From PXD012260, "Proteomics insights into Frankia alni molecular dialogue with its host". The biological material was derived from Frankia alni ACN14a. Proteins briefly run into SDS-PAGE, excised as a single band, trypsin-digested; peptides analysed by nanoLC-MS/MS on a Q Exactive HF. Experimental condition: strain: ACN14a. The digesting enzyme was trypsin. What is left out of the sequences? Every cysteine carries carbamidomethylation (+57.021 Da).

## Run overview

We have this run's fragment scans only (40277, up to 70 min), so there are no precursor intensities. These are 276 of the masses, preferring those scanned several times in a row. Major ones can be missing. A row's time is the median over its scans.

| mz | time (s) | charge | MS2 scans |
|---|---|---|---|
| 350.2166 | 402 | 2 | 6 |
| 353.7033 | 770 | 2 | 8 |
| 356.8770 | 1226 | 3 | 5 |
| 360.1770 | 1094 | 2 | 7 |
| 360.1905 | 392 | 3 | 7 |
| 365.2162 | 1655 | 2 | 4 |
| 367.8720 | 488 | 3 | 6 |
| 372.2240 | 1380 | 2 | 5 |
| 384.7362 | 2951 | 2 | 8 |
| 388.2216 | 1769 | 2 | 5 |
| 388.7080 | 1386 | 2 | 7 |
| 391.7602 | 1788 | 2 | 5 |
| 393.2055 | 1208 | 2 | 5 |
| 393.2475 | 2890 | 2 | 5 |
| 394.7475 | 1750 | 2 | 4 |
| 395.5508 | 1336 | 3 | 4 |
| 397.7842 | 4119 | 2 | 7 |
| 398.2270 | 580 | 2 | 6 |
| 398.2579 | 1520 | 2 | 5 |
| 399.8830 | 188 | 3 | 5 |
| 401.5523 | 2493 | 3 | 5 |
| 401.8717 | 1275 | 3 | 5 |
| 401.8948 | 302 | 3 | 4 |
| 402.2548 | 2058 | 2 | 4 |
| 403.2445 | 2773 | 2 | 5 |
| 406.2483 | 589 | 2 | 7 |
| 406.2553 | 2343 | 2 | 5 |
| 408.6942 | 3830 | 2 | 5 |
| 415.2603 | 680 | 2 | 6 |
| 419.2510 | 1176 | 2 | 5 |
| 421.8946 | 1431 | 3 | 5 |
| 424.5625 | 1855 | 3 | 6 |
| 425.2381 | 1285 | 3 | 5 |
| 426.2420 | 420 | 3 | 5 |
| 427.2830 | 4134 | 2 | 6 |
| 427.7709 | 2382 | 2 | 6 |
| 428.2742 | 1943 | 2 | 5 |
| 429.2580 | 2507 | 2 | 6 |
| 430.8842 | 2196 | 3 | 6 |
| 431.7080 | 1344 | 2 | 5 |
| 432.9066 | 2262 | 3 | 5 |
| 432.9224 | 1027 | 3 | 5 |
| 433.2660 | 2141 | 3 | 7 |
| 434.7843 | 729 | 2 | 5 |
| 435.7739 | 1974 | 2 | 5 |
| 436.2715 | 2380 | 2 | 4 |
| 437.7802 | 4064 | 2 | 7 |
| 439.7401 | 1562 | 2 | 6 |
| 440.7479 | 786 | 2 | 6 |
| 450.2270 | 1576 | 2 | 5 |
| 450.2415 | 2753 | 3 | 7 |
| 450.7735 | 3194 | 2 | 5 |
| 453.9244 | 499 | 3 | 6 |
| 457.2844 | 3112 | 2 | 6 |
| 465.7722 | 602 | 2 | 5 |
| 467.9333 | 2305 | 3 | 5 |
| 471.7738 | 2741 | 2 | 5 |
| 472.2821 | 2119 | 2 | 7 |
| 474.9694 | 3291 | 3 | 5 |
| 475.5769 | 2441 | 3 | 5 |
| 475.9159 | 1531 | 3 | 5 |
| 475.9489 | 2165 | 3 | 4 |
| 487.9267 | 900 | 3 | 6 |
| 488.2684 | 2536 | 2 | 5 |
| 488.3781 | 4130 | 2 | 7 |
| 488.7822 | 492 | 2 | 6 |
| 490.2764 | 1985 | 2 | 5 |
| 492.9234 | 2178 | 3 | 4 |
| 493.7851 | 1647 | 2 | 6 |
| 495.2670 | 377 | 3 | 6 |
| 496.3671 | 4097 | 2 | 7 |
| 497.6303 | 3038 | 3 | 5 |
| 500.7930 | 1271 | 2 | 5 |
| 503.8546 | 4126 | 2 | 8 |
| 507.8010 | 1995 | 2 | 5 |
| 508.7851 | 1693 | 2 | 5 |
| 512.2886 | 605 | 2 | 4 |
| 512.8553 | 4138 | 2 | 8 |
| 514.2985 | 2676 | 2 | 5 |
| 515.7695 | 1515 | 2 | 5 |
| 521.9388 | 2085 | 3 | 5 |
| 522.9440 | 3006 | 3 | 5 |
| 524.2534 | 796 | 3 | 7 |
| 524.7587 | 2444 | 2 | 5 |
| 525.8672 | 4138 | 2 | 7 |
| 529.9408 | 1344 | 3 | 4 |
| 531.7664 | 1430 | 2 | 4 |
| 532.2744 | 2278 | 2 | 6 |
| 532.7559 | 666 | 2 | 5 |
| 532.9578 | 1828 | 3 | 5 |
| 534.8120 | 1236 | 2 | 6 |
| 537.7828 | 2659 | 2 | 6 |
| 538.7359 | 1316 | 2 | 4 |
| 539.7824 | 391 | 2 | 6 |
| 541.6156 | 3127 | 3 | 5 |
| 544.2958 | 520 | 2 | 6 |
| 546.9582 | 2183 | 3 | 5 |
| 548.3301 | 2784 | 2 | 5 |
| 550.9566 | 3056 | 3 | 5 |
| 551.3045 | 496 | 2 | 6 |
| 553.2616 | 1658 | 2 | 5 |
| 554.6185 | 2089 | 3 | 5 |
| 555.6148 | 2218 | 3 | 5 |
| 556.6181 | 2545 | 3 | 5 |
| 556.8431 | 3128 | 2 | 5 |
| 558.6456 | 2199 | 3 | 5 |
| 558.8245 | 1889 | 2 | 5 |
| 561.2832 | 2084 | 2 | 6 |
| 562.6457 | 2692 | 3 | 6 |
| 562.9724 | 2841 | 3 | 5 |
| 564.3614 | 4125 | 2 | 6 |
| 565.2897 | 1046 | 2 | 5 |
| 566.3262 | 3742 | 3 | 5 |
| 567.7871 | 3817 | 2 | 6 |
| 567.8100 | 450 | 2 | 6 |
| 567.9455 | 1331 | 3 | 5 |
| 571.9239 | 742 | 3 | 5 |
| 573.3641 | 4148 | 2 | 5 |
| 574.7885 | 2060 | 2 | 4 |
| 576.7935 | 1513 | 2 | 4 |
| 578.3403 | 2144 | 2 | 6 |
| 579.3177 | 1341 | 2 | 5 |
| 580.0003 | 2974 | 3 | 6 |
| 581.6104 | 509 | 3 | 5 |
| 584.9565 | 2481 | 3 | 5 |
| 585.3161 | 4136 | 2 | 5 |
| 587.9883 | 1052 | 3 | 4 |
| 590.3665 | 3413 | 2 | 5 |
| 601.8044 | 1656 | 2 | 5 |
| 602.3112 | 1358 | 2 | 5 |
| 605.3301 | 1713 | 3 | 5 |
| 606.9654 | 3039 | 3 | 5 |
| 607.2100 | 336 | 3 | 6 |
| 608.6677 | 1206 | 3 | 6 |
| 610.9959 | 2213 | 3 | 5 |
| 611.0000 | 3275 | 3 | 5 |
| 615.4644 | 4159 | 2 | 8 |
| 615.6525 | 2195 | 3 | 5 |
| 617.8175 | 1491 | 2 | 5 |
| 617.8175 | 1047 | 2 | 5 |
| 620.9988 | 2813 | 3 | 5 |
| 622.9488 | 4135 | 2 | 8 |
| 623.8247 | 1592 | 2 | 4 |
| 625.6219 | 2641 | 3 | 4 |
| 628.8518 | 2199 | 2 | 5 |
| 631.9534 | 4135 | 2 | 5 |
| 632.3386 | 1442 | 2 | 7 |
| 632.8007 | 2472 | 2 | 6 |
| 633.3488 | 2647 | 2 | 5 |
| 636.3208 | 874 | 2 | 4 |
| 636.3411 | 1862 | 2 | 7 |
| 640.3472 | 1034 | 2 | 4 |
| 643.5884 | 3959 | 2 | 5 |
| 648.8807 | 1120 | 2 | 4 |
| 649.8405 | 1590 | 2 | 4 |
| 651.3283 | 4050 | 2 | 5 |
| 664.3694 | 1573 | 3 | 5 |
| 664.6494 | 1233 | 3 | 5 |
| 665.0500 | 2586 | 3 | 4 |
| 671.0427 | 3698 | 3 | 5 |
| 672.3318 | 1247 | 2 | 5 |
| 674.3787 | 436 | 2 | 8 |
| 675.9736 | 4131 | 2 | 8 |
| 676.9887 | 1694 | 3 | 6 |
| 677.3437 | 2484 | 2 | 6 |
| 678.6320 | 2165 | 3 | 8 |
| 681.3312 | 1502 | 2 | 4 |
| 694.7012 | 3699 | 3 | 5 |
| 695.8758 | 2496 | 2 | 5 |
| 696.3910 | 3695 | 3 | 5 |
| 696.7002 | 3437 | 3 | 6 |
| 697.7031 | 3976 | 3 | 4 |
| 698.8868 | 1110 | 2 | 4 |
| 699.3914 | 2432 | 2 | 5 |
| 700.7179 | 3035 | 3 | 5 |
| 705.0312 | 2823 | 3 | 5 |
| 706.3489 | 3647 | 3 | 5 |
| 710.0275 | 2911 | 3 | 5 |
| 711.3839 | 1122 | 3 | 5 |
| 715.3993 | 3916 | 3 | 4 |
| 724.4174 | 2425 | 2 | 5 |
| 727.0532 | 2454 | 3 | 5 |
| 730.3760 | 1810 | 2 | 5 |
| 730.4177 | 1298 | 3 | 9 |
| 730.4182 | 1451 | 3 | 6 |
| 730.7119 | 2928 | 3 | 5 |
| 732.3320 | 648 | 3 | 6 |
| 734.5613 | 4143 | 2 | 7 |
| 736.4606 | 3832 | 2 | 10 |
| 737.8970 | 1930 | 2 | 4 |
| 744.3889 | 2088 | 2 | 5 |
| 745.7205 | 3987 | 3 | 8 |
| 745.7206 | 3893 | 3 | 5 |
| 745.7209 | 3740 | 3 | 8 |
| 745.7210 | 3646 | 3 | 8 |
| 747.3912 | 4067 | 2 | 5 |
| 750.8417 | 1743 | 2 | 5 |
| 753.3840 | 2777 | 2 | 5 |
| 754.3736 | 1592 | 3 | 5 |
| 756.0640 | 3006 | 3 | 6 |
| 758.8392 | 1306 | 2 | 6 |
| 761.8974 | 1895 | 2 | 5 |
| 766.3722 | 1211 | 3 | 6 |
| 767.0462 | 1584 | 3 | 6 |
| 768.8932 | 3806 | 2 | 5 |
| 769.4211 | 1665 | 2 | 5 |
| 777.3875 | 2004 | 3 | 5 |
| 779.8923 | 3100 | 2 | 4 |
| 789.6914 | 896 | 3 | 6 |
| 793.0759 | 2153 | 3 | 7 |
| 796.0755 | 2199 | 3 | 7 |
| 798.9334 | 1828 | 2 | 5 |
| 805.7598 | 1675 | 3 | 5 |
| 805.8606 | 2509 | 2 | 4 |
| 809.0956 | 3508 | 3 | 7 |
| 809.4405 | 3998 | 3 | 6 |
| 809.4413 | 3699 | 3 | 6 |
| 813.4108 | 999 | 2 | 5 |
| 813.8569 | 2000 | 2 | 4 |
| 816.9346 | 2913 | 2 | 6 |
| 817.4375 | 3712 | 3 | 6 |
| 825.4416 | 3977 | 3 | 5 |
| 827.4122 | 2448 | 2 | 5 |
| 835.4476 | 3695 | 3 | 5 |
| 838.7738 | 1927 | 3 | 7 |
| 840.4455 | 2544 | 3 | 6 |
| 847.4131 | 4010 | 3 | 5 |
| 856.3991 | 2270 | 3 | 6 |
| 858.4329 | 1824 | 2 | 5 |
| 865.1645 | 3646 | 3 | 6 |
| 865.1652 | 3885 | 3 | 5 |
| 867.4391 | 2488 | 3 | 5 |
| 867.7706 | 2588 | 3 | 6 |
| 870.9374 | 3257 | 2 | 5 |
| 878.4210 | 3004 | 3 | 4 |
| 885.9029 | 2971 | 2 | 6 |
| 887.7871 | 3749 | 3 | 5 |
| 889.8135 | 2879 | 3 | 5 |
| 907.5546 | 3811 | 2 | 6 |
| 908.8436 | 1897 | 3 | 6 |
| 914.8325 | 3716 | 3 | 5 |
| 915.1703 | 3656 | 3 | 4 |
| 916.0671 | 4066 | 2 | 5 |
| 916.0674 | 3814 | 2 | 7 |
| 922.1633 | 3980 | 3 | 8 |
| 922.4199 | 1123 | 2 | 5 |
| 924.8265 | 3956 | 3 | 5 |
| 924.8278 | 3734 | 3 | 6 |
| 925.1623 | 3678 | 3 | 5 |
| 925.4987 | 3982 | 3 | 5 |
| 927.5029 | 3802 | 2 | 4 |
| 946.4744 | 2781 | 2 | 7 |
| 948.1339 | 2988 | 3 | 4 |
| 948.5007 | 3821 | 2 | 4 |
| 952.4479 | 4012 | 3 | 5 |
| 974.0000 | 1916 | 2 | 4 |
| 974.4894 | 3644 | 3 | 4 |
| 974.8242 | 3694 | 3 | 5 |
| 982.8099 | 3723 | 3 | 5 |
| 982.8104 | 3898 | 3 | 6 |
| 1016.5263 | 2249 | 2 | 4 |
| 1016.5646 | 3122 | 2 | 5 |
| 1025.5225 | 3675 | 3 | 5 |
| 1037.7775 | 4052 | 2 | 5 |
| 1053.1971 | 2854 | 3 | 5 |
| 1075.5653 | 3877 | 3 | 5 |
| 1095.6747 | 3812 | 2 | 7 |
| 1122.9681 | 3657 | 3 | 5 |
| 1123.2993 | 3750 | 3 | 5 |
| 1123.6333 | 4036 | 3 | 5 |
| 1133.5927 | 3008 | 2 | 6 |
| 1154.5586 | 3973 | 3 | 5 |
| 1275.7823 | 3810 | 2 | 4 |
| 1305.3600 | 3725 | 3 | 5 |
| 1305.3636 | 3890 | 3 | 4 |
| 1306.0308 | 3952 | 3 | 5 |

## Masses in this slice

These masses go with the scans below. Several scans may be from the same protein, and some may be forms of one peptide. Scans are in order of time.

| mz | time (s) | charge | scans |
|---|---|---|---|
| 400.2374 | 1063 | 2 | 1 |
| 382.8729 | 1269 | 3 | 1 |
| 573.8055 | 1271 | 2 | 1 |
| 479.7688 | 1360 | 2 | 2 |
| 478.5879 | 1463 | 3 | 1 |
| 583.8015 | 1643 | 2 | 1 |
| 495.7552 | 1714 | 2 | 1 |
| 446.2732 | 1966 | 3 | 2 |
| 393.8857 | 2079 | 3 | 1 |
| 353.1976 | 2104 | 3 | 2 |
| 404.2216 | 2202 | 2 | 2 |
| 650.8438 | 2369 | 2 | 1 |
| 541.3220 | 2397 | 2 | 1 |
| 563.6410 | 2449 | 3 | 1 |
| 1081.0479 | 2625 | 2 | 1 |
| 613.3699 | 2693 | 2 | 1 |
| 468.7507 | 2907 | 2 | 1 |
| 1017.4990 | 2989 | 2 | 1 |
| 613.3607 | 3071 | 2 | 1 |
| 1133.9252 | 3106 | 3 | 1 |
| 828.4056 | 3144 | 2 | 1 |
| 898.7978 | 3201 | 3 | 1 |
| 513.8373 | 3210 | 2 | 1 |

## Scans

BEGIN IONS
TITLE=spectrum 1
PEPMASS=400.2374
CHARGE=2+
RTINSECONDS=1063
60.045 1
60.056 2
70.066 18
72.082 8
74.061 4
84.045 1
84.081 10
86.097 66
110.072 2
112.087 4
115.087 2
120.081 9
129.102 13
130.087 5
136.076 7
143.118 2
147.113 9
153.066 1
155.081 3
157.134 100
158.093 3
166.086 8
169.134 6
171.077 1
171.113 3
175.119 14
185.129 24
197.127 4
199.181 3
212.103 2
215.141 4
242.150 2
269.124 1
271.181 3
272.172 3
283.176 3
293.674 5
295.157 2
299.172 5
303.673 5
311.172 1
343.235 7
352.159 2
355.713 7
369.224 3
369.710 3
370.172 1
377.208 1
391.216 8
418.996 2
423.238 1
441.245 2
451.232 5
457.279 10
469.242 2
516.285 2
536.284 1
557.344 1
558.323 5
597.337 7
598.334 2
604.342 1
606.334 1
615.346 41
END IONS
Explained peaks: y_1 = 147.113, y_3 = 343.235, y_5 = 457.279, y_6 = 558.323, y_7 = 615.346, b_2 = 185.129, b_3 = 242.150, y_1-H2O = 129.102, y_1-NH3 = 130.087, y_7-H2O = 597.337, y_7-H2O^2 = 299.172, y_8-H2O^2 = 355.713, b_7-H2O = 536.284, a_2 = 157.134, int(LG-CO) = 143.118, int(GP) = 155.081, int(PV-CO) = 169.134, int(LG) = 171.113, int(PV) = 197.127, int(GGP) = 212.103, int(GGPV) = 311.172, imm P = 70.066, imm V = 72.082, imm T = 74.061, imm K-NH3 = 84.081, imm L/I = 86.097
Putative peptide: ALGTGGPVK [confident]

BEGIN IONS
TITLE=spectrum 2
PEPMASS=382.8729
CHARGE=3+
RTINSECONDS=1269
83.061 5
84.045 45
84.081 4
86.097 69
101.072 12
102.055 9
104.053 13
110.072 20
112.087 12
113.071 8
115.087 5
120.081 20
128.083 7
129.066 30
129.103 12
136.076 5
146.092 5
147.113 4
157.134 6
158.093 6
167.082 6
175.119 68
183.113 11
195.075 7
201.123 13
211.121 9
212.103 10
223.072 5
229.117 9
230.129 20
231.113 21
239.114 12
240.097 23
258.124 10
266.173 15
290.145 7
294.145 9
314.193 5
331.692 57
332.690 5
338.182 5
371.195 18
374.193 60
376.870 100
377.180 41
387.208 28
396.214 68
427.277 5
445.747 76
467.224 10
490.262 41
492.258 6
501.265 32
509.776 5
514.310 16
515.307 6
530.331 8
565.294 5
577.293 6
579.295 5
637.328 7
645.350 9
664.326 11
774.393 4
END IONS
Explained peaks: y_1 = 175.119, y_4^2 = 266.173, y_5^2 = 331.692, y_6^2 = 396.214, y_7^2 = 445.747, y_8^2 = 509.776, y_1-NH3 = 158.093, y_2-NH3 = 314.193, y_3-NH3 = 427.277, y_4-NH3 = 514.310, y_5-NH3 = 645.350, y_6-NH3 = 774.393, y_6-H2O^2 = 387.208, y_8-NH3^2 = 501.265, b_2-H2O = 239.114, b_2-NH3 = 240.097, b_3-H2O = 338.182, b_4-H2O = 467.224, a_1 = 101.072, p-H2O^3 = 376.870, int(SL-H2O) = 183.113, int(SL) = 201.123, int(VE) = 229.117, imm E-H2O = 84.045, imm L/I = 86.097, imm E = 102.055, imm M = 104.053, imm R-NH3 = 112.087
Putative peptide: QQVEMSLRR [confident]

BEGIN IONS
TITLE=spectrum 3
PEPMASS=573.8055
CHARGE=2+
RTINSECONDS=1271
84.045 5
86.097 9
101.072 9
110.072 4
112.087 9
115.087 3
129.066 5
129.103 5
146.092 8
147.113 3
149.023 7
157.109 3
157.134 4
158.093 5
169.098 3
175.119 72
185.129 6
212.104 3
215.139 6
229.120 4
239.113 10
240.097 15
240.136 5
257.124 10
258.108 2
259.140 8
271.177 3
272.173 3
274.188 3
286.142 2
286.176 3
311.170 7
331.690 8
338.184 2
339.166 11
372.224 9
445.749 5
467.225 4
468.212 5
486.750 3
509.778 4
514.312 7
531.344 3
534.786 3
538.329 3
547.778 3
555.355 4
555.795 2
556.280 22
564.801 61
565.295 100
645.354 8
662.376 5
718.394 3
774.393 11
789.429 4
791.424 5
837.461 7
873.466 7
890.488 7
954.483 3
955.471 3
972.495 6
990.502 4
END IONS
The same neutral mass as scan 2, in a different charge state and at about the same time. The peaks in common include scan 2's y_1, y_5^2, y_7^2 and y_8^2.
Explained peaks: y_1 = 175.119, y_4 = 531.344, y_5 = 662.376, y_5^2 = 331.690, y_6 = 791.424, y_7 = 890.488, y_7^2 = 445.749, y_8^2 = 509.778, b_2 = 257.124, b_8 = 972.495, b_8^2 = 486.750, y_1-H2O = 157.109, y_1-NH3 = 158.093, y_4-NH3 = 514.312, y_5-NH3 = 645.354, y_6-NH3 = 774.393, y_7-NH3 = 873.466, b_2-H2O = 239.113, b_2-NH3 = 240.097, b_3-H2O = 338.184, b_3-NH3 = 339.166, b_4-H2O = 467.225, b_4-NH3 = 468.212, b_8-H2O = 954.483, b_8-NH3 = 955.471, a_1 = 101.072, p-H2O^2 = 564.801, p-NH3^2 = 565.295, int(VE) = 229.120, imm E-H2O = 84.045, imm L/I = 86.097, imm R-NH3 = 112.087
Putative peptide: QQVEMSLRR [confident]

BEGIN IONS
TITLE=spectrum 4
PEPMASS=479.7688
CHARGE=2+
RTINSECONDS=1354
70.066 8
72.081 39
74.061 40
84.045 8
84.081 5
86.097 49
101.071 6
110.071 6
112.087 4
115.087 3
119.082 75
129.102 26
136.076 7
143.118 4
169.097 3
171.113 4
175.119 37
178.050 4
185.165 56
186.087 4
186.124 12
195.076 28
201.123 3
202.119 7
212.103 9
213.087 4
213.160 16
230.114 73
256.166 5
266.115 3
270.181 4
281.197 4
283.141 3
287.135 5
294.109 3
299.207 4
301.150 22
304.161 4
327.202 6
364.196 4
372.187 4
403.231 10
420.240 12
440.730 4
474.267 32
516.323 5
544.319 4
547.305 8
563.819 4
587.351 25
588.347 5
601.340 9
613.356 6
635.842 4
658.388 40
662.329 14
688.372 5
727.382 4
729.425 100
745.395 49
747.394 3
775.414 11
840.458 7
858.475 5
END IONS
Explained peaks: y_1 = 175.119, y_2 = 304.161, y_3 = 403.231, y_4 = 474.267, y_5 = 587.351, y_6 = 658.388, y_7 = 729.425, b_2 = 230.114, b_3 = 301.150, b_4 = 372.187, y_2-NH3 = 287.135, y_8-NH3 = 840.458, y_8-H2O^2 = 420.240, b_2-H2O = 212.103, b_2-NH3 = 213.087, b_3-H2O = 283.141, a_1 = 74.061, a_2 = 202.119, int(AV-CO) = 143.118, int(AV) = 171.113, int(AAL) = 256.166, int(AALA) = 327.202, imm V = 72.081, imm E-H2O = 84.045, imm L/I = 86.097, imm Q = 101.071, imm R-NH3 = 112.087
Putative peptide: TQAALAVER [confident]

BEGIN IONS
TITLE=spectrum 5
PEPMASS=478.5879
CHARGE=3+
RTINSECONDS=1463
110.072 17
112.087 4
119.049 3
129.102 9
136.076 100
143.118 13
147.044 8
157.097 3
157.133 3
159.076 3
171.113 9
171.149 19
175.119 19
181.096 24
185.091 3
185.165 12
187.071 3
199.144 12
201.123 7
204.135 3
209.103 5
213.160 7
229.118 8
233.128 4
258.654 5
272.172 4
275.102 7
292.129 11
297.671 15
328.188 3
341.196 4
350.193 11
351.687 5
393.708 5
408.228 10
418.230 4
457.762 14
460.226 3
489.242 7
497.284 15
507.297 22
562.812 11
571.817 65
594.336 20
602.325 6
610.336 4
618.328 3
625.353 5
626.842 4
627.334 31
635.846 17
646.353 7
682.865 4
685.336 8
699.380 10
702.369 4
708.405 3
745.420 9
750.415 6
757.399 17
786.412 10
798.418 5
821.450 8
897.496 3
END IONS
Explained peaks: y_1 = 175.119, y_4^2 = 258.654, y_6 = 702.369, y_6^2 = 351.687, y_7^2 = 408.228, y_8^2 = 457.762, y_9^2 = 507.297, y_10^2 = 571.817, y_11^2 = 635.846, b_2 = 292.129, y_5-H2O = 627.334, y_6-NH3 = 685.336, y_7-NH3 = 798.418, y_8-NH3 = 897.496, y_10-H2O^2 = 562.812, y_11-H2O^2 = 626.842, b_2-NH3 = 275.102, int(LG-CO) = 143.118, int(GE-CO) = 159.076, int(LG) = 171.113, int(VV-CO) = 171.149, int(VL-CO) = 185.165, int(GE) = 187.071, int(VV) = 199.144, int(EV-CO) = 201.123, int(VL) = 213.160, int(EV) = 229.118, int(EVV) = 328.188, imm R-NH3 = 112.087, imm Y = 136.076
Putative peptide: YQEVVLGEQGRR [confident]

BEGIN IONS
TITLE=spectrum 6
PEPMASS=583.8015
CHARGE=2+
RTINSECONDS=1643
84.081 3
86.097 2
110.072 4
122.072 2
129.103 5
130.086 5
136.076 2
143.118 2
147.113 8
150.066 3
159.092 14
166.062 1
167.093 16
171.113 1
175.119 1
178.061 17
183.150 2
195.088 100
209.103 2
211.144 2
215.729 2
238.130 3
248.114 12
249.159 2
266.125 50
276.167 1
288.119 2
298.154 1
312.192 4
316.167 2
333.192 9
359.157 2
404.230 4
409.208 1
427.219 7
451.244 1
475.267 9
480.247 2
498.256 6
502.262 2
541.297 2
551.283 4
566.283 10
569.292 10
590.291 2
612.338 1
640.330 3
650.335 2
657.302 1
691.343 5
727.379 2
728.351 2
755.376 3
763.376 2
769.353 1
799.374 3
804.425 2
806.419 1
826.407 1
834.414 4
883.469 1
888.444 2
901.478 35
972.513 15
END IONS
Explained peaks: y_1 = 147.113, y_2 = 333.192, y_3 = 404.230, y_4 = 475.267, y_5 = 590.291, y_6 = 691.343, y_7 = 804.425, y_8 = 901.478, y_8^2 = 451.244, y_9 = 972.513, b_2 = 195.088, b_3 = 266.125, b_8 = 763.376, b_9 = 834.414, y_1-H2O = 129.103, y_1-NH3 = 130.086, y_2-NH3 = 316.167, y_8-H2O = 883.469, b_3-H2O = 248.114, a_2 = 167.093, a_3 = 238.130, a_9 = 806.419, int(PL-CO) = 183.150, int(HA) = 209.103, int(PL) = 211.144, int(TDA) = 288.119, int(PLT) = 312.192, int(TDAA) = 359.157, int(PLTD) = 427.219, int(PLTDA) = 498.256, int(PLTDAA) = 569.292, imm K-NH3 = 84.081, imm L/I = 86.097, imm H = 110.072, imm W = 159.092
Putative peptide: GHAPLTDAAWK [confident]

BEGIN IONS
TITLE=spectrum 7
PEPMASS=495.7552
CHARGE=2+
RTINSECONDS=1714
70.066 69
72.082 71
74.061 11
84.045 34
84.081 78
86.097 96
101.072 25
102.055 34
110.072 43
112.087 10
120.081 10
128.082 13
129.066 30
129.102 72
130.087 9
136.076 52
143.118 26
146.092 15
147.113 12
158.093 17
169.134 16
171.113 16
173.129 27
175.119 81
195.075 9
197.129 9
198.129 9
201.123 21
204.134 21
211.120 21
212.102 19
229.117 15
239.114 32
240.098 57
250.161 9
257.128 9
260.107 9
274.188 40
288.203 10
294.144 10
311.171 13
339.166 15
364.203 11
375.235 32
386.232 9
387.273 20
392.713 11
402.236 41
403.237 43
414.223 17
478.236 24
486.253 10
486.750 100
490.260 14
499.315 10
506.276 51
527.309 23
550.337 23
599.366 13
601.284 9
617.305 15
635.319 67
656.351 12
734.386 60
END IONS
Compared with scan 3, this peptide measures about 156.10 Da lighter. Recurring here: that scan's b_2 and y_1. Moved by the same mass: that scan's y_4 to 375.235 (y_3 here), y_5 to 506.276 (y_4 here), y_6 to 635.319 (y_5 here), y_7 to 734.386 (y_6 here).
Explained peaks: y_1 = 175.119, y_2 = 288.203, y_3 = 375.235, y_4 = 506.276, y_5 = 635.319, y_6 = 734.386, b_2 = 257.128, y_1-NH3 = 158.093, y_5-H2O = 617.305, b_2-H2O = 239.114, b_2-NH3 = 240.098, b_3-NH3 = 339.166, a_1 = 101.072, p-H2O^2 = 486.750, int(SL-CO) = 173.129, int(SL) = 201.123, int(VE) = 229.117, imm V = 72.082, imm E-H2O = 84.045, imm L/I = 86.097, imm E = 102.055, imm R-NH3 = 112.087
Putative peptide: QQVEMSLR [confident]

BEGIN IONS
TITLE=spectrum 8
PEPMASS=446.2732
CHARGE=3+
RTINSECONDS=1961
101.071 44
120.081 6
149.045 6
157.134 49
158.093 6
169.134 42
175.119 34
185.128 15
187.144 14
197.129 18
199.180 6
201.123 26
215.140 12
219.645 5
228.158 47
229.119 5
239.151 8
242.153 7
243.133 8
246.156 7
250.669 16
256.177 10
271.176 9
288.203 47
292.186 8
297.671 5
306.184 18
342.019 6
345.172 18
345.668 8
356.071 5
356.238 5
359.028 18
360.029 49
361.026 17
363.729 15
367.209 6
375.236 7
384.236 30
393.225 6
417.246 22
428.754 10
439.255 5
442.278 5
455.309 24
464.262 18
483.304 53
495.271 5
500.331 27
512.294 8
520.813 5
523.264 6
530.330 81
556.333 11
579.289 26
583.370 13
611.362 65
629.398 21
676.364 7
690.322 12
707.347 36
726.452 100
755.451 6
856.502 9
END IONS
Explained peaks: y_1 = 175.119, y_2 = 288.203, y_3 = 417.246, y_4 = 530.330, y_5 = 629.398, y_6 = 726.452, y_6^2 = 363.729, b_2 = 256.177, b_3 = 384.236, b_4 = 483.304, b_4^2 = 242.153, b_5 = 611.362, b_5^2 = 306.184, y_1-NH3 = 158.093, y_2-NH3 = 271.176, b_2-NH3 = 239.151, b_3-NH3 = 367.209, b_5-NH3^2 = 297.671, a_3 = 356.238, a_4 = 455.309, a_5 = 583.370, int(PV-CO) = 169.134, int(PV) = 197.129, int(IE-CO) = 215.140, int(IE) = 243.133, int(PVIE) = 439.255, int(RQVQ) = 512.294, imm Q = 101.071
Putative peptide: VRQVQPVIELR [confident]

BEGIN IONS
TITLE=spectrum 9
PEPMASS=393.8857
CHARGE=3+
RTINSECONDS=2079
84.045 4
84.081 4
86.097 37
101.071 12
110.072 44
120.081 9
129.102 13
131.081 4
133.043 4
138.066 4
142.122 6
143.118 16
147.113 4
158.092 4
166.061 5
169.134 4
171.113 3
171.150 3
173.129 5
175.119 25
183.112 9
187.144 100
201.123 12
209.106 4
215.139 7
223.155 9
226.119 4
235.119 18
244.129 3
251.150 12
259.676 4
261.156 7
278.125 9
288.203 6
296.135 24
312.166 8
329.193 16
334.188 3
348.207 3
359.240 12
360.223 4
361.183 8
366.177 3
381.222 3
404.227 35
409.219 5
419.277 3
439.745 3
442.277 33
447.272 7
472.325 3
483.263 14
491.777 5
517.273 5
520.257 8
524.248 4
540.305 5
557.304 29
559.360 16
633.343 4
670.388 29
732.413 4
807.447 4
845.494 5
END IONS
Explained peaks: y_1 = 175.119, y_3 = 329.193, y_4 = 442.277, y_5 = 557.304, y_6 = 670.388, y_7 = 807.447, y_7^2 = 404.227, y_8^2 = 439.745, y_9^2 = 483.263, b_2 = 215.139, y_1-NH3 = 158.092, y_3-NH3 = 312.166, a_2 = 187.144, int(IS-CO) = 173.129, int(IS-H2O) = 183.112, int(IS) = 201.123, int(HL-CO) = 223.155, int(HL) = 251.150, int(SAH-H2O) = 278.125, int(SAH) = 296.135, int(HLD) = 366.177, int(ISAH) = 409.219, imm L/I = 86.097, imm H = 110.072
Putative peptide: TISAHLDLPGR [confident]

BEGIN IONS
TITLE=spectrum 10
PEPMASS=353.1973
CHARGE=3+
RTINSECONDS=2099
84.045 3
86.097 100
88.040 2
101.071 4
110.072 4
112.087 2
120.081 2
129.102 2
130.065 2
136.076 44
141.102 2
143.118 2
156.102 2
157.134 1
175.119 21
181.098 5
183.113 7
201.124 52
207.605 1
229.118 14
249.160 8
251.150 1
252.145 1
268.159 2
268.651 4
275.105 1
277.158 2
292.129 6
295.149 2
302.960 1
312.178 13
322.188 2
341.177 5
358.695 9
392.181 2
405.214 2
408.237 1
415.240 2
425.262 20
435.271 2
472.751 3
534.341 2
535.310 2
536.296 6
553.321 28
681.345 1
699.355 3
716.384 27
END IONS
Explained peaks: y_1 = 175.119, y_2 = 312.178, y_3 = 425.262, y_4 = 553.321, y_5 = 716.384, y_5^2 = 358.695, y_6^2 = 415.240, y_7^2 = 472.751, b_2 = 229.118, y_2-NH3 = 295.149, y_3-NH3 = 408.237, y_4-H2O = 535.310, y_4-NH3 = 536.296, y_4-NH3^2 = 268.651, y_5-NH3 = 699.355, a_2 = 201.124, int(LH) = 251.150, int(YQ) = 292.129, int(DLY) = 392.181, int(LYQ) = 405.214, imm Q-NH3 = 84.045, imm L/I = 86.097, imm D = 88.040, imm Q = 101.071, imm H = 110.072, imm R-NH3 = 112.087, imm Y = 136.076
Putative peptide: IDLYQLHR [confident]

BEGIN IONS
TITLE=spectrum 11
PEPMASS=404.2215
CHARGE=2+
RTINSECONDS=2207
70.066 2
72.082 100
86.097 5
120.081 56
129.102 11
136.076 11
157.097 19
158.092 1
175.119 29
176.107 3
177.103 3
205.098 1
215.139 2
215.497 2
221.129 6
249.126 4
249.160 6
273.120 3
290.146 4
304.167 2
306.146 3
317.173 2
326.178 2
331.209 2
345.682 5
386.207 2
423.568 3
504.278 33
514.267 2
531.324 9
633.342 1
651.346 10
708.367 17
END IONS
Explained peaks: y_1 = 175.119, y_2 = 290.146, y_4 = 504.278, y_5 = 651.346, y_5^2 = 326.178, y_6 = 708.367, b_2 = 157.097, b_3 = 304.167, y_1-NH3 = 158.092, y_2-NH3 = 273.120, y_3-NH3 = 386.207, y_5-H2O^2 = 317.173, y_6-H2O^2 = 345.682, a_2 = 129.102, int(GF-CO) = 177.103, int(GF) = 205.098, int(TL) = 215.139, int(FT-CO) = 221.129, int(FT) = 249.126, int(GFT) = 306.146, imm V = 72.082, imm L/I = 86.097, imm F = 120.081
Putative peptide: VGFTLDR [confident]

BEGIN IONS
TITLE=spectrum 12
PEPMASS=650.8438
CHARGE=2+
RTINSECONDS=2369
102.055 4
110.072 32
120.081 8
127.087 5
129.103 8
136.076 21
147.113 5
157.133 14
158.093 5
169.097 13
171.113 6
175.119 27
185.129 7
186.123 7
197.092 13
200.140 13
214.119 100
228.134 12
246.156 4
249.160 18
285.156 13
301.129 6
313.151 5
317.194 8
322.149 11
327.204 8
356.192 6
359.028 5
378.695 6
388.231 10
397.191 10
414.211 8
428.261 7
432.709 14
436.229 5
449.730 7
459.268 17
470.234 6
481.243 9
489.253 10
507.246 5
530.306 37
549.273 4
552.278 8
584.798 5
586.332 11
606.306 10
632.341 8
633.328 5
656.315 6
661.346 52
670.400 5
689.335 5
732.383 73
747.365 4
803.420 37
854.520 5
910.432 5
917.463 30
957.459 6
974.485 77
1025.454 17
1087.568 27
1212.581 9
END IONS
Explained peaks: y_1 = 175.119, y_2 = 246.156, y_3 = 317.194, y_4 = 388.231, y_5 = 459.268, y_6 = 530.306, y_7 = 661.346, y_8 = 732.383, y_9 = 803.420, y_10 = 917.463, y_11 = 974.485, y_12 = 1087.568, b_2 = 214.119, b_3 = 327.204, y_1-NH3 = 158.093, y_11-NH3 = 957.459, b_2-NH3 = 197.092, b_5-NH3 = 481.243, b_6-NH3 = 552.278, a_2 = 186.123, int(LG) = 171.113, int(NL-CO) = 200.140, int(NL) = 228.134, int(NLG) = 285.156, int(LGNA) = 356.192
Putative peptide: VNLGNAAMAAAAAR [confident]

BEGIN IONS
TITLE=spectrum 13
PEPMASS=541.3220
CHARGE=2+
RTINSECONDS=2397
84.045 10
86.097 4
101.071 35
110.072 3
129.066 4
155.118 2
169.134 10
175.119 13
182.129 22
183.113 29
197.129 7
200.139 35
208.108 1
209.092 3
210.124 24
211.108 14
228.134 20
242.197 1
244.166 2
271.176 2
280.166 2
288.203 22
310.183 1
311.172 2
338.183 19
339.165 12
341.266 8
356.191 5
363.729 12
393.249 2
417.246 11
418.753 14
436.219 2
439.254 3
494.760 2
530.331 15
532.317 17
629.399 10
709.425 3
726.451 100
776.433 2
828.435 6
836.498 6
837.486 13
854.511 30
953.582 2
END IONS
Relative to scan 8, this peptide measures about 255.17 Da lighter. Recurring here: scan 8's y_1, y_2, y_3, y_4, y_5, y_6 and y_6^2. Shifted by that mass: that scan's b_4 to 228.134 (b_2 here), b_5 to 356.191 (b_3 here).
Explained peaks: y_1 = 175.119, y_2 = 288.203, y_3 = 417.246, y_4 = 530.331, y_5 = 629.399, y_6 = 726.451, y_6^2 = 363.729, y_7 = 854.511, y_8 = 953.582, b_2 = 228.134, b_3 = 356.191, y_2-NH3 = 271.176, y_6-NH3 = 709.425, y_7-H2O = 836.498, y_7-NH3 = 837.486, y_7-H2O^2 = 418.753, b_2-H2O = 210.124, b_2-NH3 = 211.108, b_3-H2O = 338.183, b_3-NH3 = 339.165, b_4-NH3 = 436.219, b_7-H2O = 776.433, a_1 = 101.071, a_2 = 200.139, p-H2O^2 = 532.317, int(PV-CO) = 169.134, int(PV) = 197.129, int(PVIE) = 439.254, imm E-H2O = 84.045, imm L/I = 86.097
Putative peptide: QVQPVIELR [confident]

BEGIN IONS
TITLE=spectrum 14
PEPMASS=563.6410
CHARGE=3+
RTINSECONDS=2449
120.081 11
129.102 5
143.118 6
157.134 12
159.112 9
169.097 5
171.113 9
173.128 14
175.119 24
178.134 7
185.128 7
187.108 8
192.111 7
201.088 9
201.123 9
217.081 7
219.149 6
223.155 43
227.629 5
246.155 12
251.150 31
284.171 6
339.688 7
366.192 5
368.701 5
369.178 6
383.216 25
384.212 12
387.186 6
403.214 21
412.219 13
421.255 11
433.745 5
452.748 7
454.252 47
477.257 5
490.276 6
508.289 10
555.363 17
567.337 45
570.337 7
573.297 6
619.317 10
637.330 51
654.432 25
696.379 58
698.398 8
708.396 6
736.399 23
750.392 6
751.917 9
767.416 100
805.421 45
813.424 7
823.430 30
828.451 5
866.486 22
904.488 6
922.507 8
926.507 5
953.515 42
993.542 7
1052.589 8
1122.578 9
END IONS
Explained peaks: y_1 = 175.119, y_2 = 246.155, y_3 = 383.216, y_3^2 = 192.111, y_4 = 454.252, y_4^2 = 227.629, y_5 = 567.337, y_5^2 = 284.171, y_6 = 696.379, y_7 = 767.416, y_7^2 = 384.212, y_8 = 866.486, y_8^2 = 433.745, y_9 = 953.515, y_9^2 = 477.257, y_10 = 1052.589, b_2 = 251.150, b_4 = 421.255, b_5 = 508.289, b_6 = 637.330, b_7 = 736.399, b_7^2 = 368.701, b_8 = 823.430, b_8^2 = 412.219, b_9 = 922.507, b_10 = 993.542, b_11 = 1122.578, y_3-NH3 = 366.192, y_6-H2O^2 = 339.688, y_7-NH3 = 750.392, b_5-H2O = 490.276, b_6-H2O = 619.317, b_8-H2O = 805.421, b_8-H2O^2 = 403.214, b_9-H2O = 904.488, b_9-H2O^2 = 452.748, a_2 = 223.155, int(IG-CO) = 143.118, int(LA-CO) = 157.134, int(VS-CO) = 159.112, int(VS-H2O) = 169.097, int(IG) = 171.113, int(LS-CO) = 173.128, int(LA) = 185.128, int(VS) = 187.108, int(AE) = 201.088, int(LS) = 201.123, int(SE) = 217.081, int(GLSE) = 387.186
Putative peptide: HIGLSEVSVAELAHAR [confident]

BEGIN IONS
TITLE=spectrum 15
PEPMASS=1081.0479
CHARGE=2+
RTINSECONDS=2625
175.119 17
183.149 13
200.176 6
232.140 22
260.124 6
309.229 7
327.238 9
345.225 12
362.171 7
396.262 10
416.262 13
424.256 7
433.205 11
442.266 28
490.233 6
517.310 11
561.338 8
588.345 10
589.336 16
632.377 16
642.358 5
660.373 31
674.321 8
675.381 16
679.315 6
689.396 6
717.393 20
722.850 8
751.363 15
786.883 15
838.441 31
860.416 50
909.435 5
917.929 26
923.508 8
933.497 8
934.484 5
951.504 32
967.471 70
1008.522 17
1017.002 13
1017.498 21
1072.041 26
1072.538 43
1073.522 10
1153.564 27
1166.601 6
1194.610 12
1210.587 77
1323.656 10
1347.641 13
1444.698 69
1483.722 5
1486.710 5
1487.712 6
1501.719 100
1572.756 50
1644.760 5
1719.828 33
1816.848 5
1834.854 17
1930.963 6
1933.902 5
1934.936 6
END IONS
Explained peaks: y_1 = 175.119, y_2 = 232.140, y_3 = 345.225, y_4 = 416.262, y_5 = 517.310, y_6 = 588.345, y_7 = 675.381, y_8 = 838.441, y_10 = 1153.564, y_11 = 1210.587, y_12 = 1347.641, y_12^2 = 674.321, y_13 = 1444.698, y_13^2 = 722.850, y_14 = 1501.719, y_14^2 = 751.363, y_15 = 1572.756, y_15^2 = 786.883, y_16 = 1719.828, y_16^2 = 860.416, y_17 = 1834.854, y_17^2 = 917.929, y_18 = 1933.902, y_19^2 = 1017.002, b_3 = 327.238, b_4 = 442.266, b_5 = 589.336, b_6 = 660.373, b_7 = 717.393, b_9 = 951.504, b_10 = 1008.522, b_11 = 1194.610, b_12 = 1323.656, b_13 = 1486.710, b_17 = 1816.848, y_14-H2O = 1483.722, b_3-H2O = 309.229, b_4-H2O = 424.256, b_6-H2O = 642.358, b_9-H2O = 933.497, b_9-NH3 = 934.484, a_2 = 200.176, a_5 = 561.338, a_6 = 632.377, a_7 = 689.396, a_9 = 923.508, p-H2O^2 = 1072.041, p-NH3^2 = 1072.538, int(SAT) = 260.124, int(VDF) = 362.171, int(VDFA) = 433.205, y_19^2 isotope = 1017.498, b_13 isotope = 1487.712
Putative peptide: KVVDFAGPHGWEYSATALGR [confident]

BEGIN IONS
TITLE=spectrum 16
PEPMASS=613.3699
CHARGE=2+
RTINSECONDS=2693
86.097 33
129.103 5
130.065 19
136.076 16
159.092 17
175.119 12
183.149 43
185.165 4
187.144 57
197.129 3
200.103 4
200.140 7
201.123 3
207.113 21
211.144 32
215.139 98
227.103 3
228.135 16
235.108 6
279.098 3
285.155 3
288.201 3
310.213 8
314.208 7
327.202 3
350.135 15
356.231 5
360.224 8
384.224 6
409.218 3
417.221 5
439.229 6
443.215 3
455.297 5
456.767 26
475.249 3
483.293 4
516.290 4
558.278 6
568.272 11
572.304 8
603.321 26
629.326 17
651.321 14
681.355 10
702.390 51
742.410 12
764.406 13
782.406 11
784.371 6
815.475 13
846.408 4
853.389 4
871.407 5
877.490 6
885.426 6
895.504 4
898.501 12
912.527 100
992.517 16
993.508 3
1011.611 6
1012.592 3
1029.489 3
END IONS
Explained peaks: y_1 = 175.119, y_3 = 417.221, y_4 = 516.290, y_5 = 603.321, y_6 = 702.390, y_7 = 815.475, y_8 = 912.527, y_8^2 = 456.767, b_2 = 215.139, b_3 = 314.208, y_8-NH3 = 895.504, b_2-H2O = 197.129, a_2 = 187.144, int(PI-CO) = 183.149, int(VQ-CO) = 200.140, int(PI) = 211.144, int(VQ) = 228.135, int(LVP) = 310.213, imm L/I = 86.097
Putative peptide: TLVPIVSVQNR [confident]

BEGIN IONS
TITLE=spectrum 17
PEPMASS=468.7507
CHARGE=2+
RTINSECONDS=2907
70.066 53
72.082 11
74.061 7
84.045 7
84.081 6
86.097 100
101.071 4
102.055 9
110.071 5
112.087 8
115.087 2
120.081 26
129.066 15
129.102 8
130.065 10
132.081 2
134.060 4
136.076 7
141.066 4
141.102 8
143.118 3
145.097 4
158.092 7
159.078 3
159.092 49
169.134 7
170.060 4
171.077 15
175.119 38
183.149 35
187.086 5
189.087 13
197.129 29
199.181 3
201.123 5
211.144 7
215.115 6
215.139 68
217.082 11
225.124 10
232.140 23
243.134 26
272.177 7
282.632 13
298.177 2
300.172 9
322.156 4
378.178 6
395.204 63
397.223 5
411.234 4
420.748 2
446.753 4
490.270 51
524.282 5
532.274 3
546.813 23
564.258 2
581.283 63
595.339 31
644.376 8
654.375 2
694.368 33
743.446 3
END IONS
Explained peaks: y_1 = 175.119, y_2 = 232.140, y_3 = 395.204, y_4 = 581.283, y_5 = 694.368, b_2 = 243.134, y_1-NH3 = 158.092, y_2-NH3 = 215.115, y_3-NH3 = 378.178, y_4-NH3 = 564.258, y_4-NH3^2 = 282.632, b_2-H2O = 225.124, b_4-H2O = 524.282, a_1 = 102.055, a_2 = 215.139, int(LW-CO) = 272.177, int(LW) = 300.172, imm E-H2O = 84.045, imm L/I = 86.097, imm R-NH3 = 112.087, imm Y = 136.076, imm W = 159.092
Putative peptide: ELLWYGR [confident]

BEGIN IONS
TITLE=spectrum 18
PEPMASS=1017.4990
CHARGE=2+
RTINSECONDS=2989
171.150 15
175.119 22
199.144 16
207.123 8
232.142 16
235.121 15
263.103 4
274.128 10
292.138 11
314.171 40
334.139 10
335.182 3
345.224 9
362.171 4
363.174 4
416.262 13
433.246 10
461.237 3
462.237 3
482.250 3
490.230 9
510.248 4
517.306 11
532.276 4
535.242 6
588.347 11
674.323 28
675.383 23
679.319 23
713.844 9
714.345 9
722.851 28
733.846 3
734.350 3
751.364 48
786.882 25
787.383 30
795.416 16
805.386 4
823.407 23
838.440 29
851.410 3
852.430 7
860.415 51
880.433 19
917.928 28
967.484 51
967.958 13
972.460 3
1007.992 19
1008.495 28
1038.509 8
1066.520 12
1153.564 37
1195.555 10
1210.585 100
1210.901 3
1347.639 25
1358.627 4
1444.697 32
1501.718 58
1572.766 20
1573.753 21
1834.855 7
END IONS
Explained peaks: y_1 = 175.119, y_2 = 232.142, y_3 = 345.224, y_4 = 416.262, y_5 = 517.306, y_6 = 588.347, y_7 = 675.383, y_8 = 838.440, y_9 = 967.484, y_10 = 1153.564, y_11 = 1210.585, y_12 = 1347.639, y_12^2 = 674.323, y_13 = 1444.697, y_13^2 = 722.851, y_14 = 1501.718, y_14^2 = 751.364, y_15 = 1572.766, y_15^2 = 786.882, y_16^2 = 860.415, y_17 = 1834.855, y_17^2 = 917.928, b_2 = 199.144, b_3 = 314.171, b_4 = 461.237, b_5 = 532.276, b_8 = 823.407, b_9 = 880.433, b_10 = 1066.520, b_11 = 1195.555, b_12 = 1358.627, y_13-H2O^2 = 713.844, y_13-NH3^2 = 714.345, y_16-H2O^2 = 851.410, a_2 = 171.150, a_4 = 433.246, a_8 = 795.416, a_10 = 1038.509, p-H2O^2 = 1007.992, p-NH3^2 = 1008.495, int(PH-CO) = 207.123, int(PH) = 235.121, int(DF) = 263.103, int(GPH) = 292.138, int(DFA) = 334.139, int(VDF) = 362.171, y_15^2 isotope = 787.383
Putative peptide: VVDFAGPHGWEYSATALGR at M+1 [confident]

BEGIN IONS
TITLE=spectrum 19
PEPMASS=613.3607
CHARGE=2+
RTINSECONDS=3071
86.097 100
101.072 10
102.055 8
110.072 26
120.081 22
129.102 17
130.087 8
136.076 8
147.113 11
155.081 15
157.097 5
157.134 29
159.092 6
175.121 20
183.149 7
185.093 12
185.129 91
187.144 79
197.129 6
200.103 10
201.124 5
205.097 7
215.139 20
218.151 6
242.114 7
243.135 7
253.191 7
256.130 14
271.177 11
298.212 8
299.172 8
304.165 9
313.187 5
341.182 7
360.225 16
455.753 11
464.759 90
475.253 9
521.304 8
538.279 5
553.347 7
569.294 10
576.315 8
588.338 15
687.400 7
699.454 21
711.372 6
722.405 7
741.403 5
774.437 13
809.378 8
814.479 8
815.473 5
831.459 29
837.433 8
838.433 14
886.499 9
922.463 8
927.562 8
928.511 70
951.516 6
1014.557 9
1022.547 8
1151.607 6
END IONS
Explained peaks: y_1 = 147.113, y_2 = 218.151, y_4 = 360.225, y_5 = 475.253, y_6 = 588.338, y_7 = 687.400, y_8 = 774.437, y_9 = 831.459, y_10 = 928.511, y_10^2 = 464.759, y_11^2 = 521.304, b_2 = 185.129, b_3 = 298.212, y_1-H2O = 129.102, y_1-NH3 = 130.087, y_2-NH3 = 201.124, y_3-H2O = 271.177, y_10-H2O^2 = 455.753, a_2 = 157.134, int(PG) = 155.081, int(PGS) = 242.114, int(PGSV) = 341.182, int(PGSVLD) = 569.294, imm L/I = 86.097
Putative peptide: LALPGSVLDAAAK [confident]

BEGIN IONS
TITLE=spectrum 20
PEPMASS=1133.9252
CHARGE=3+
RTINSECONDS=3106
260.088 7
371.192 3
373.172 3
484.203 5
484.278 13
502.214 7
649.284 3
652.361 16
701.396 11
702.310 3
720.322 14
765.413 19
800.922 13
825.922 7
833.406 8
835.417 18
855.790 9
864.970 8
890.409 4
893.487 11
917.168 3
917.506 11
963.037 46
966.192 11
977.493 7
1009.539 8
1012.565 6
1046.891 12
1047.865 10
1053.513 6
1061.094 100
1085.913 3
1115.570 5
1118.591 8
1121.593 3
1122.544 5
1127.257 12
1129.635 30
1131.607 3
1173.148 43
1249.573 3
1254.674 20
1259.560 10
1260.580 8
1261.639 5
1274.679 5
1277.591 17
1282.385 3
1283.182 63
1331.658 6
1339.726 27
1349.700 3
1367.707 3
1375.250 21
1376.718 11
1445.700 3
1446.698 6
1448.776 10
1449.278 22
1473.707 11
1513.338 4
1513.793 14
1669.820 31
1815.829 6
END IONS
Explained peaks: none
Putative peptide: not identified

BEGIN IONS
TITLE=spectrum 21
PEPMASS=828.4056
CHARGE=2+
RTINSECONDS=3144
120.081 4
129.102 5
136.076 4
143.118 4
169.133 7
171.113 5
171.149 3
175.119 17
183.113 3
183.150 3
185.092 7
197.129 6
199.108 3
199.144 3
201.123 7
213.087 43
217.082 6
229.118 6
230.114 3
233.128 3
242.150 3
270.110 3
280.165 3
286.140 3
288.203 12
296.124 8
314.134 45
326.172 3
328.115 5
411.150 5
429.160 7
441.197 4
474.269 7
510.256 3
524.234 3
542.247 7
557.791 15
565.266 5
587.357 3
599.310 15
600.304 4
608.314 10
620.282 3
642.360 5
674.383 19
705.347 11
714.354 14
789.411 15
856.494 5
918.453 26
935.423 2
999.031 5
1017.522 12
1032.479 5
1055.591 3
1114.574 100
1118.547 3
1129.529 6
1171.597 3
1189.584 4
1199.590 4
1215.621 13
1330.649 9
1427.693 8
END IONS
Explained peaks: y_1 = 175.119, y_2 = 288.203, y_4 = 474.269, y_5 = 587.357, y_6 = 674.383, y_7 = 789.411, y_8 = 918.453, y_9 = 1017.522, y_10 = 1114.574, y_10^2 = 557.791, y_11 = 1215.621, y_11^2 = 608.314, y_12 = 1330.649, y_13 = 1427.693, y_13^2 = 714.354, b_2 = 229.118, b_3 = 326.172, b_4 = 441.197, b_5 = 542.247, y_11-H2O^2 = 599.310, y_13-H2O^2 = 705.347, b_5-H2O = 524.234, a_2 = 201.123, int(LG-CO) = 143.118, int(PV-CO) = 169.133, int(LG) = 171.113, int(DP-CO) = 185.092, int(PV) = 197.129, int(TP) = 199.108, int(DP) = 213.087, int(DT) = 217.082, int(PDT-H2O) = 296.124, int(PDT) = 314.134, int(DPD) = 328.115, int(DPDT) = 429.160, int(PDTPV) = 510.256
Putative peptide: IDPDTPVEDSLGELR [fairly confident]

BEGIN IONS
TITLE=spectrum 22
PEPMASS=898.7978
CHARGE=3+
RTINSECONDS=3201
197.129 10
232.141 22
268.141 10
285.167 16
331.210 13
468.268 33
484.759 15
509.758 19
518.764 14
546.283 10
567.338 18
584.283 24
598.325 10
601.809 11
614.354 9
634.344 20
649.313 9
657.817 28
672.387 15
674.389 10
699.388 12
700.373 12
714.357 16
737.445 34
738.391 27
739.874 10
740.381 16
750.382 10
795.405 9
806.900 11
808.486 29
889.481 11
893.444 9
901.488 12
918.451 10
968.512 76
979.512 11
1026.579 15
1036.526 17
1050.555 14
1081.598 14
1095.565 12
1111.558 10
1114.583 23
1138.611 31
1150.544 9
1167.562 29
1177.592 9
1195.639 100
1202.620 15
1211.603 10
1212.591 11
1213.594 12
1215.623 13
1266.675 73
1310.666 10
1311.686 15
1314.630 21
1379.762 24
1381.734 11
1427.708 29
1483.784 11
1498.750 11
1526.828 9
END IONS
Explained peaks: y_2 = 232.141, y_3 = 331.210, y_4 = 468.268, y_5 = 567.338, y_7 = 737.445, y_8 = 808.486, y_9 = 968.512, y_9^2 = 484.759, y_10 = 1081.598, y_11 = 1138.611, y_12 = 1195.639, y_12^2 = 598.325, y_13 = 1266.675, y_14 = 1379.762, y_15 = 1526.828, b_2 = 285.167, b_7 = 738.391, b_8 = 795.405, b_11 = 1036.526, b_11^2 = 518.764, b_12 = 1167.562, b_12^2 = 584.283, b_13 = 1314.630, b_13^2 = 657.817, b_14 = 1427.708, b_14^2 = 714.357, b_15 = 1498.750, b_17^2 = 806.900, b_2-NH3 = 268.141, b_11-H2O^2 = 509.758, b_12-NH3 = 1150.544
Putative peptide: QRPALGDGPSGMFLAGGICAGLVHVGR at M+1 [fairly confident]

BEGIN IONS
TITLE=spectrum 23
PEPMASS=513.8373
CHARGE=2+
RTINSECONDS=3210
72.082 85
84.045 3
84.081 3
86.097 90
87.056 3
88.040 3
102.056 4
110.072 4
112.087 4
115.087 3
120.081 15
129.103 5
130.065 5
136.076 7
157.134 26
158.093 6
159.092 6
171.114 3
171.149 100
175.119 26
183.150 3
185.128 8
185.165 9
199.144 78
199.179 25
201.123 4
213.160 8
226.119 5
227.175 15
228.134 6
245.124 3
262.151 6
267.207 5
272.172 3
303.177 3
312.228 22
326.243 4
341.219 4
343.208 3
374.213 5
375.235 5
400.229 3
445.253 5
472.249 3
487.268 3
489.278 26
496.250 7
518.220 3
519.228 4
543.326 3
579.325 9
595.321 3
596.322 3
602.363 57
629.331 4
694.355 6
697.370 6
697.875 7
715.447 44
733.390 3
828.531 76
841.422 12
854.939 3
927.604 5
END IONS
Explained peaks: y_1 = 175.119, y_2 = 262.151, y_3 = 375.235, y_4 = 489.278, y_5 = 602.363, y_6 = 715.447, y_7 = 828.531, y_8 = 927.604, b_2 = 199.144, b_3 = 312.228, y_1-NH3 = 158.093, y_2-NH3 = 245.124, y_4-NH3 = 472.249, a_2 = 171.149, int(VL-CO) = 185.165, int(LL-CO) = 199.179, int(IS) = 201.123, int(VL) = 213.160, int(LL) = 227.175, int(LN) = 228.134, int(VLL) = 326.243, int(LLN) = 341.219, imm V = 72.082, imm L/I = 86.097, imm N = 87.056, imm R-NH3 = 112.087
Putative peptide: VVLLLNISR [confident]

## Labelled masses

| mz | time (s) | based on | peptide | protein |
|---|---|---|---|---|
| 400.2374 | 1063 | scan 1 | ALGTGGPVK | murD |
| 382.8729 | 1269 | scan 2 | QQVEMSLRR | Oxidoreductase, NAD(P)-binding domain (Q0RPP1) |
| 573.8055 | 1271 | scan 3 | QQVEMSLRR | Oxidoreductase, NAD(P)-binding domain (Q0RPP1) |
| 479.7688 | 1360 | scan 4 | TQAALAVER | murD |
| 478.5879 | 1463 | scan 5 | YQEVVLGEQGRR | murD |
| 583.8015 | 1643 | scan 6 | GHAPLTDAAWK | Type 1 encapsulin shell protein (Q0RH88) |
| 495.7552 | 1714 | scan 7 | QQVEMSLR | Oxidoreductase, NAD(P)-binding domain (Q0RPP1) |
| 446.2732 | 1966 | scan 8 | VRQVQPVIELR | Type 1 encapsulin shell protein (Q0RH88) |
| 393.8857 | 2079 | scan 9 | TISAHLDLPGR | murD |
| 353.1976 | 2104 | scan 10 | IDLYQLHR | Oxidoreductase, NAD(P)-binding domain (Q0RPP1) |
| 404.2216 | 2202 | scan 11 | VGFTLDR | Type 1 encapsulin shell protein (Q0RH88) |
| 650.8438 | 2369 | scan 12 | VNLGNAAMAAAAAR | murD |
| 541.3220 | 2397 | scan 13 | QVQPVIELR | Type 1 encapsulin shell protein (Q0RH88) |
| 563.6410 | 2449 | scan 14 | HIGLSEVSVAELAHAR | Oxidoreductase, NAD(P)-binding domain (Q0RPP1) |
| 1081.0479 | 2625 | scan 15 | KVVDFAGPHGWEYSATALGR | Type 1 encapsulin shell protein (Q0RH88) |
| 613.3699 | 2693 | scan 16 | TLVPIVSVQNR | Oxidoreductase, NAD(P)-binding domain (Q0RPP1) |
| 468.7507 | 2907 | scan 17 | ELLWYGR | murD |
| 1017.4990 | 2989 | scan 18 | VVDFAGPHGWEYSATALGR at M+1 | Type 1 encapsulin shell protein (Q0RH88) |
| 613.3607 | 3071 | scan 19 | LALPGSVLDAAAK | Oxidoreductase, NAD(P)-binding domain (Q0RPP1) |
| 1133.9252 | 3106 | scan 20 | no label | - |
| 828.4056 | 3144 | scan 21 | IDPDTPVEDSLGELR | Oxidoreductase, NAD(P)-binding domain (Q0RPP1) |
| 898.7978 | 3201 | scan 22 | QRPALGDGPSGMFLAGGICAGLVHVGR at M+1 | Formyl-CoA transferase (Q0RTP0) |
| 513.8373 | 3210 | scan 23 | VVLLLNISR | murD |

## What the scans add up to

- Scans 1, 4, 5, 9, 12, 17 and 23: 7 peptides of Lipid II isoglutaminyl synthase (glutamine-hydrolyzing) subunit MurT (murD, Q0RSZ2). These scans cover residues 13-21, 79-87, 132-140, 237-268 and 291-302 of its 416 residues.
- Scans 2, 3, 7, 10, 14, 16, 19 and 21: 7 peptides of Oxidoreductase, NAD(P)-binding domain (FRAAL1839, Q0RPP1). These scans cover residues 125-133, 139-161, 171-197 and 230-242 of its 299 residues.
- Scans 6, 8, 11, 13, 15 and 18: 6 peptides of Type 1 encapsulin shell protein (FRAAL4503, Q0RH88). These scans cover residues 7-17, 35-54 and 70-87 of its 273 residues.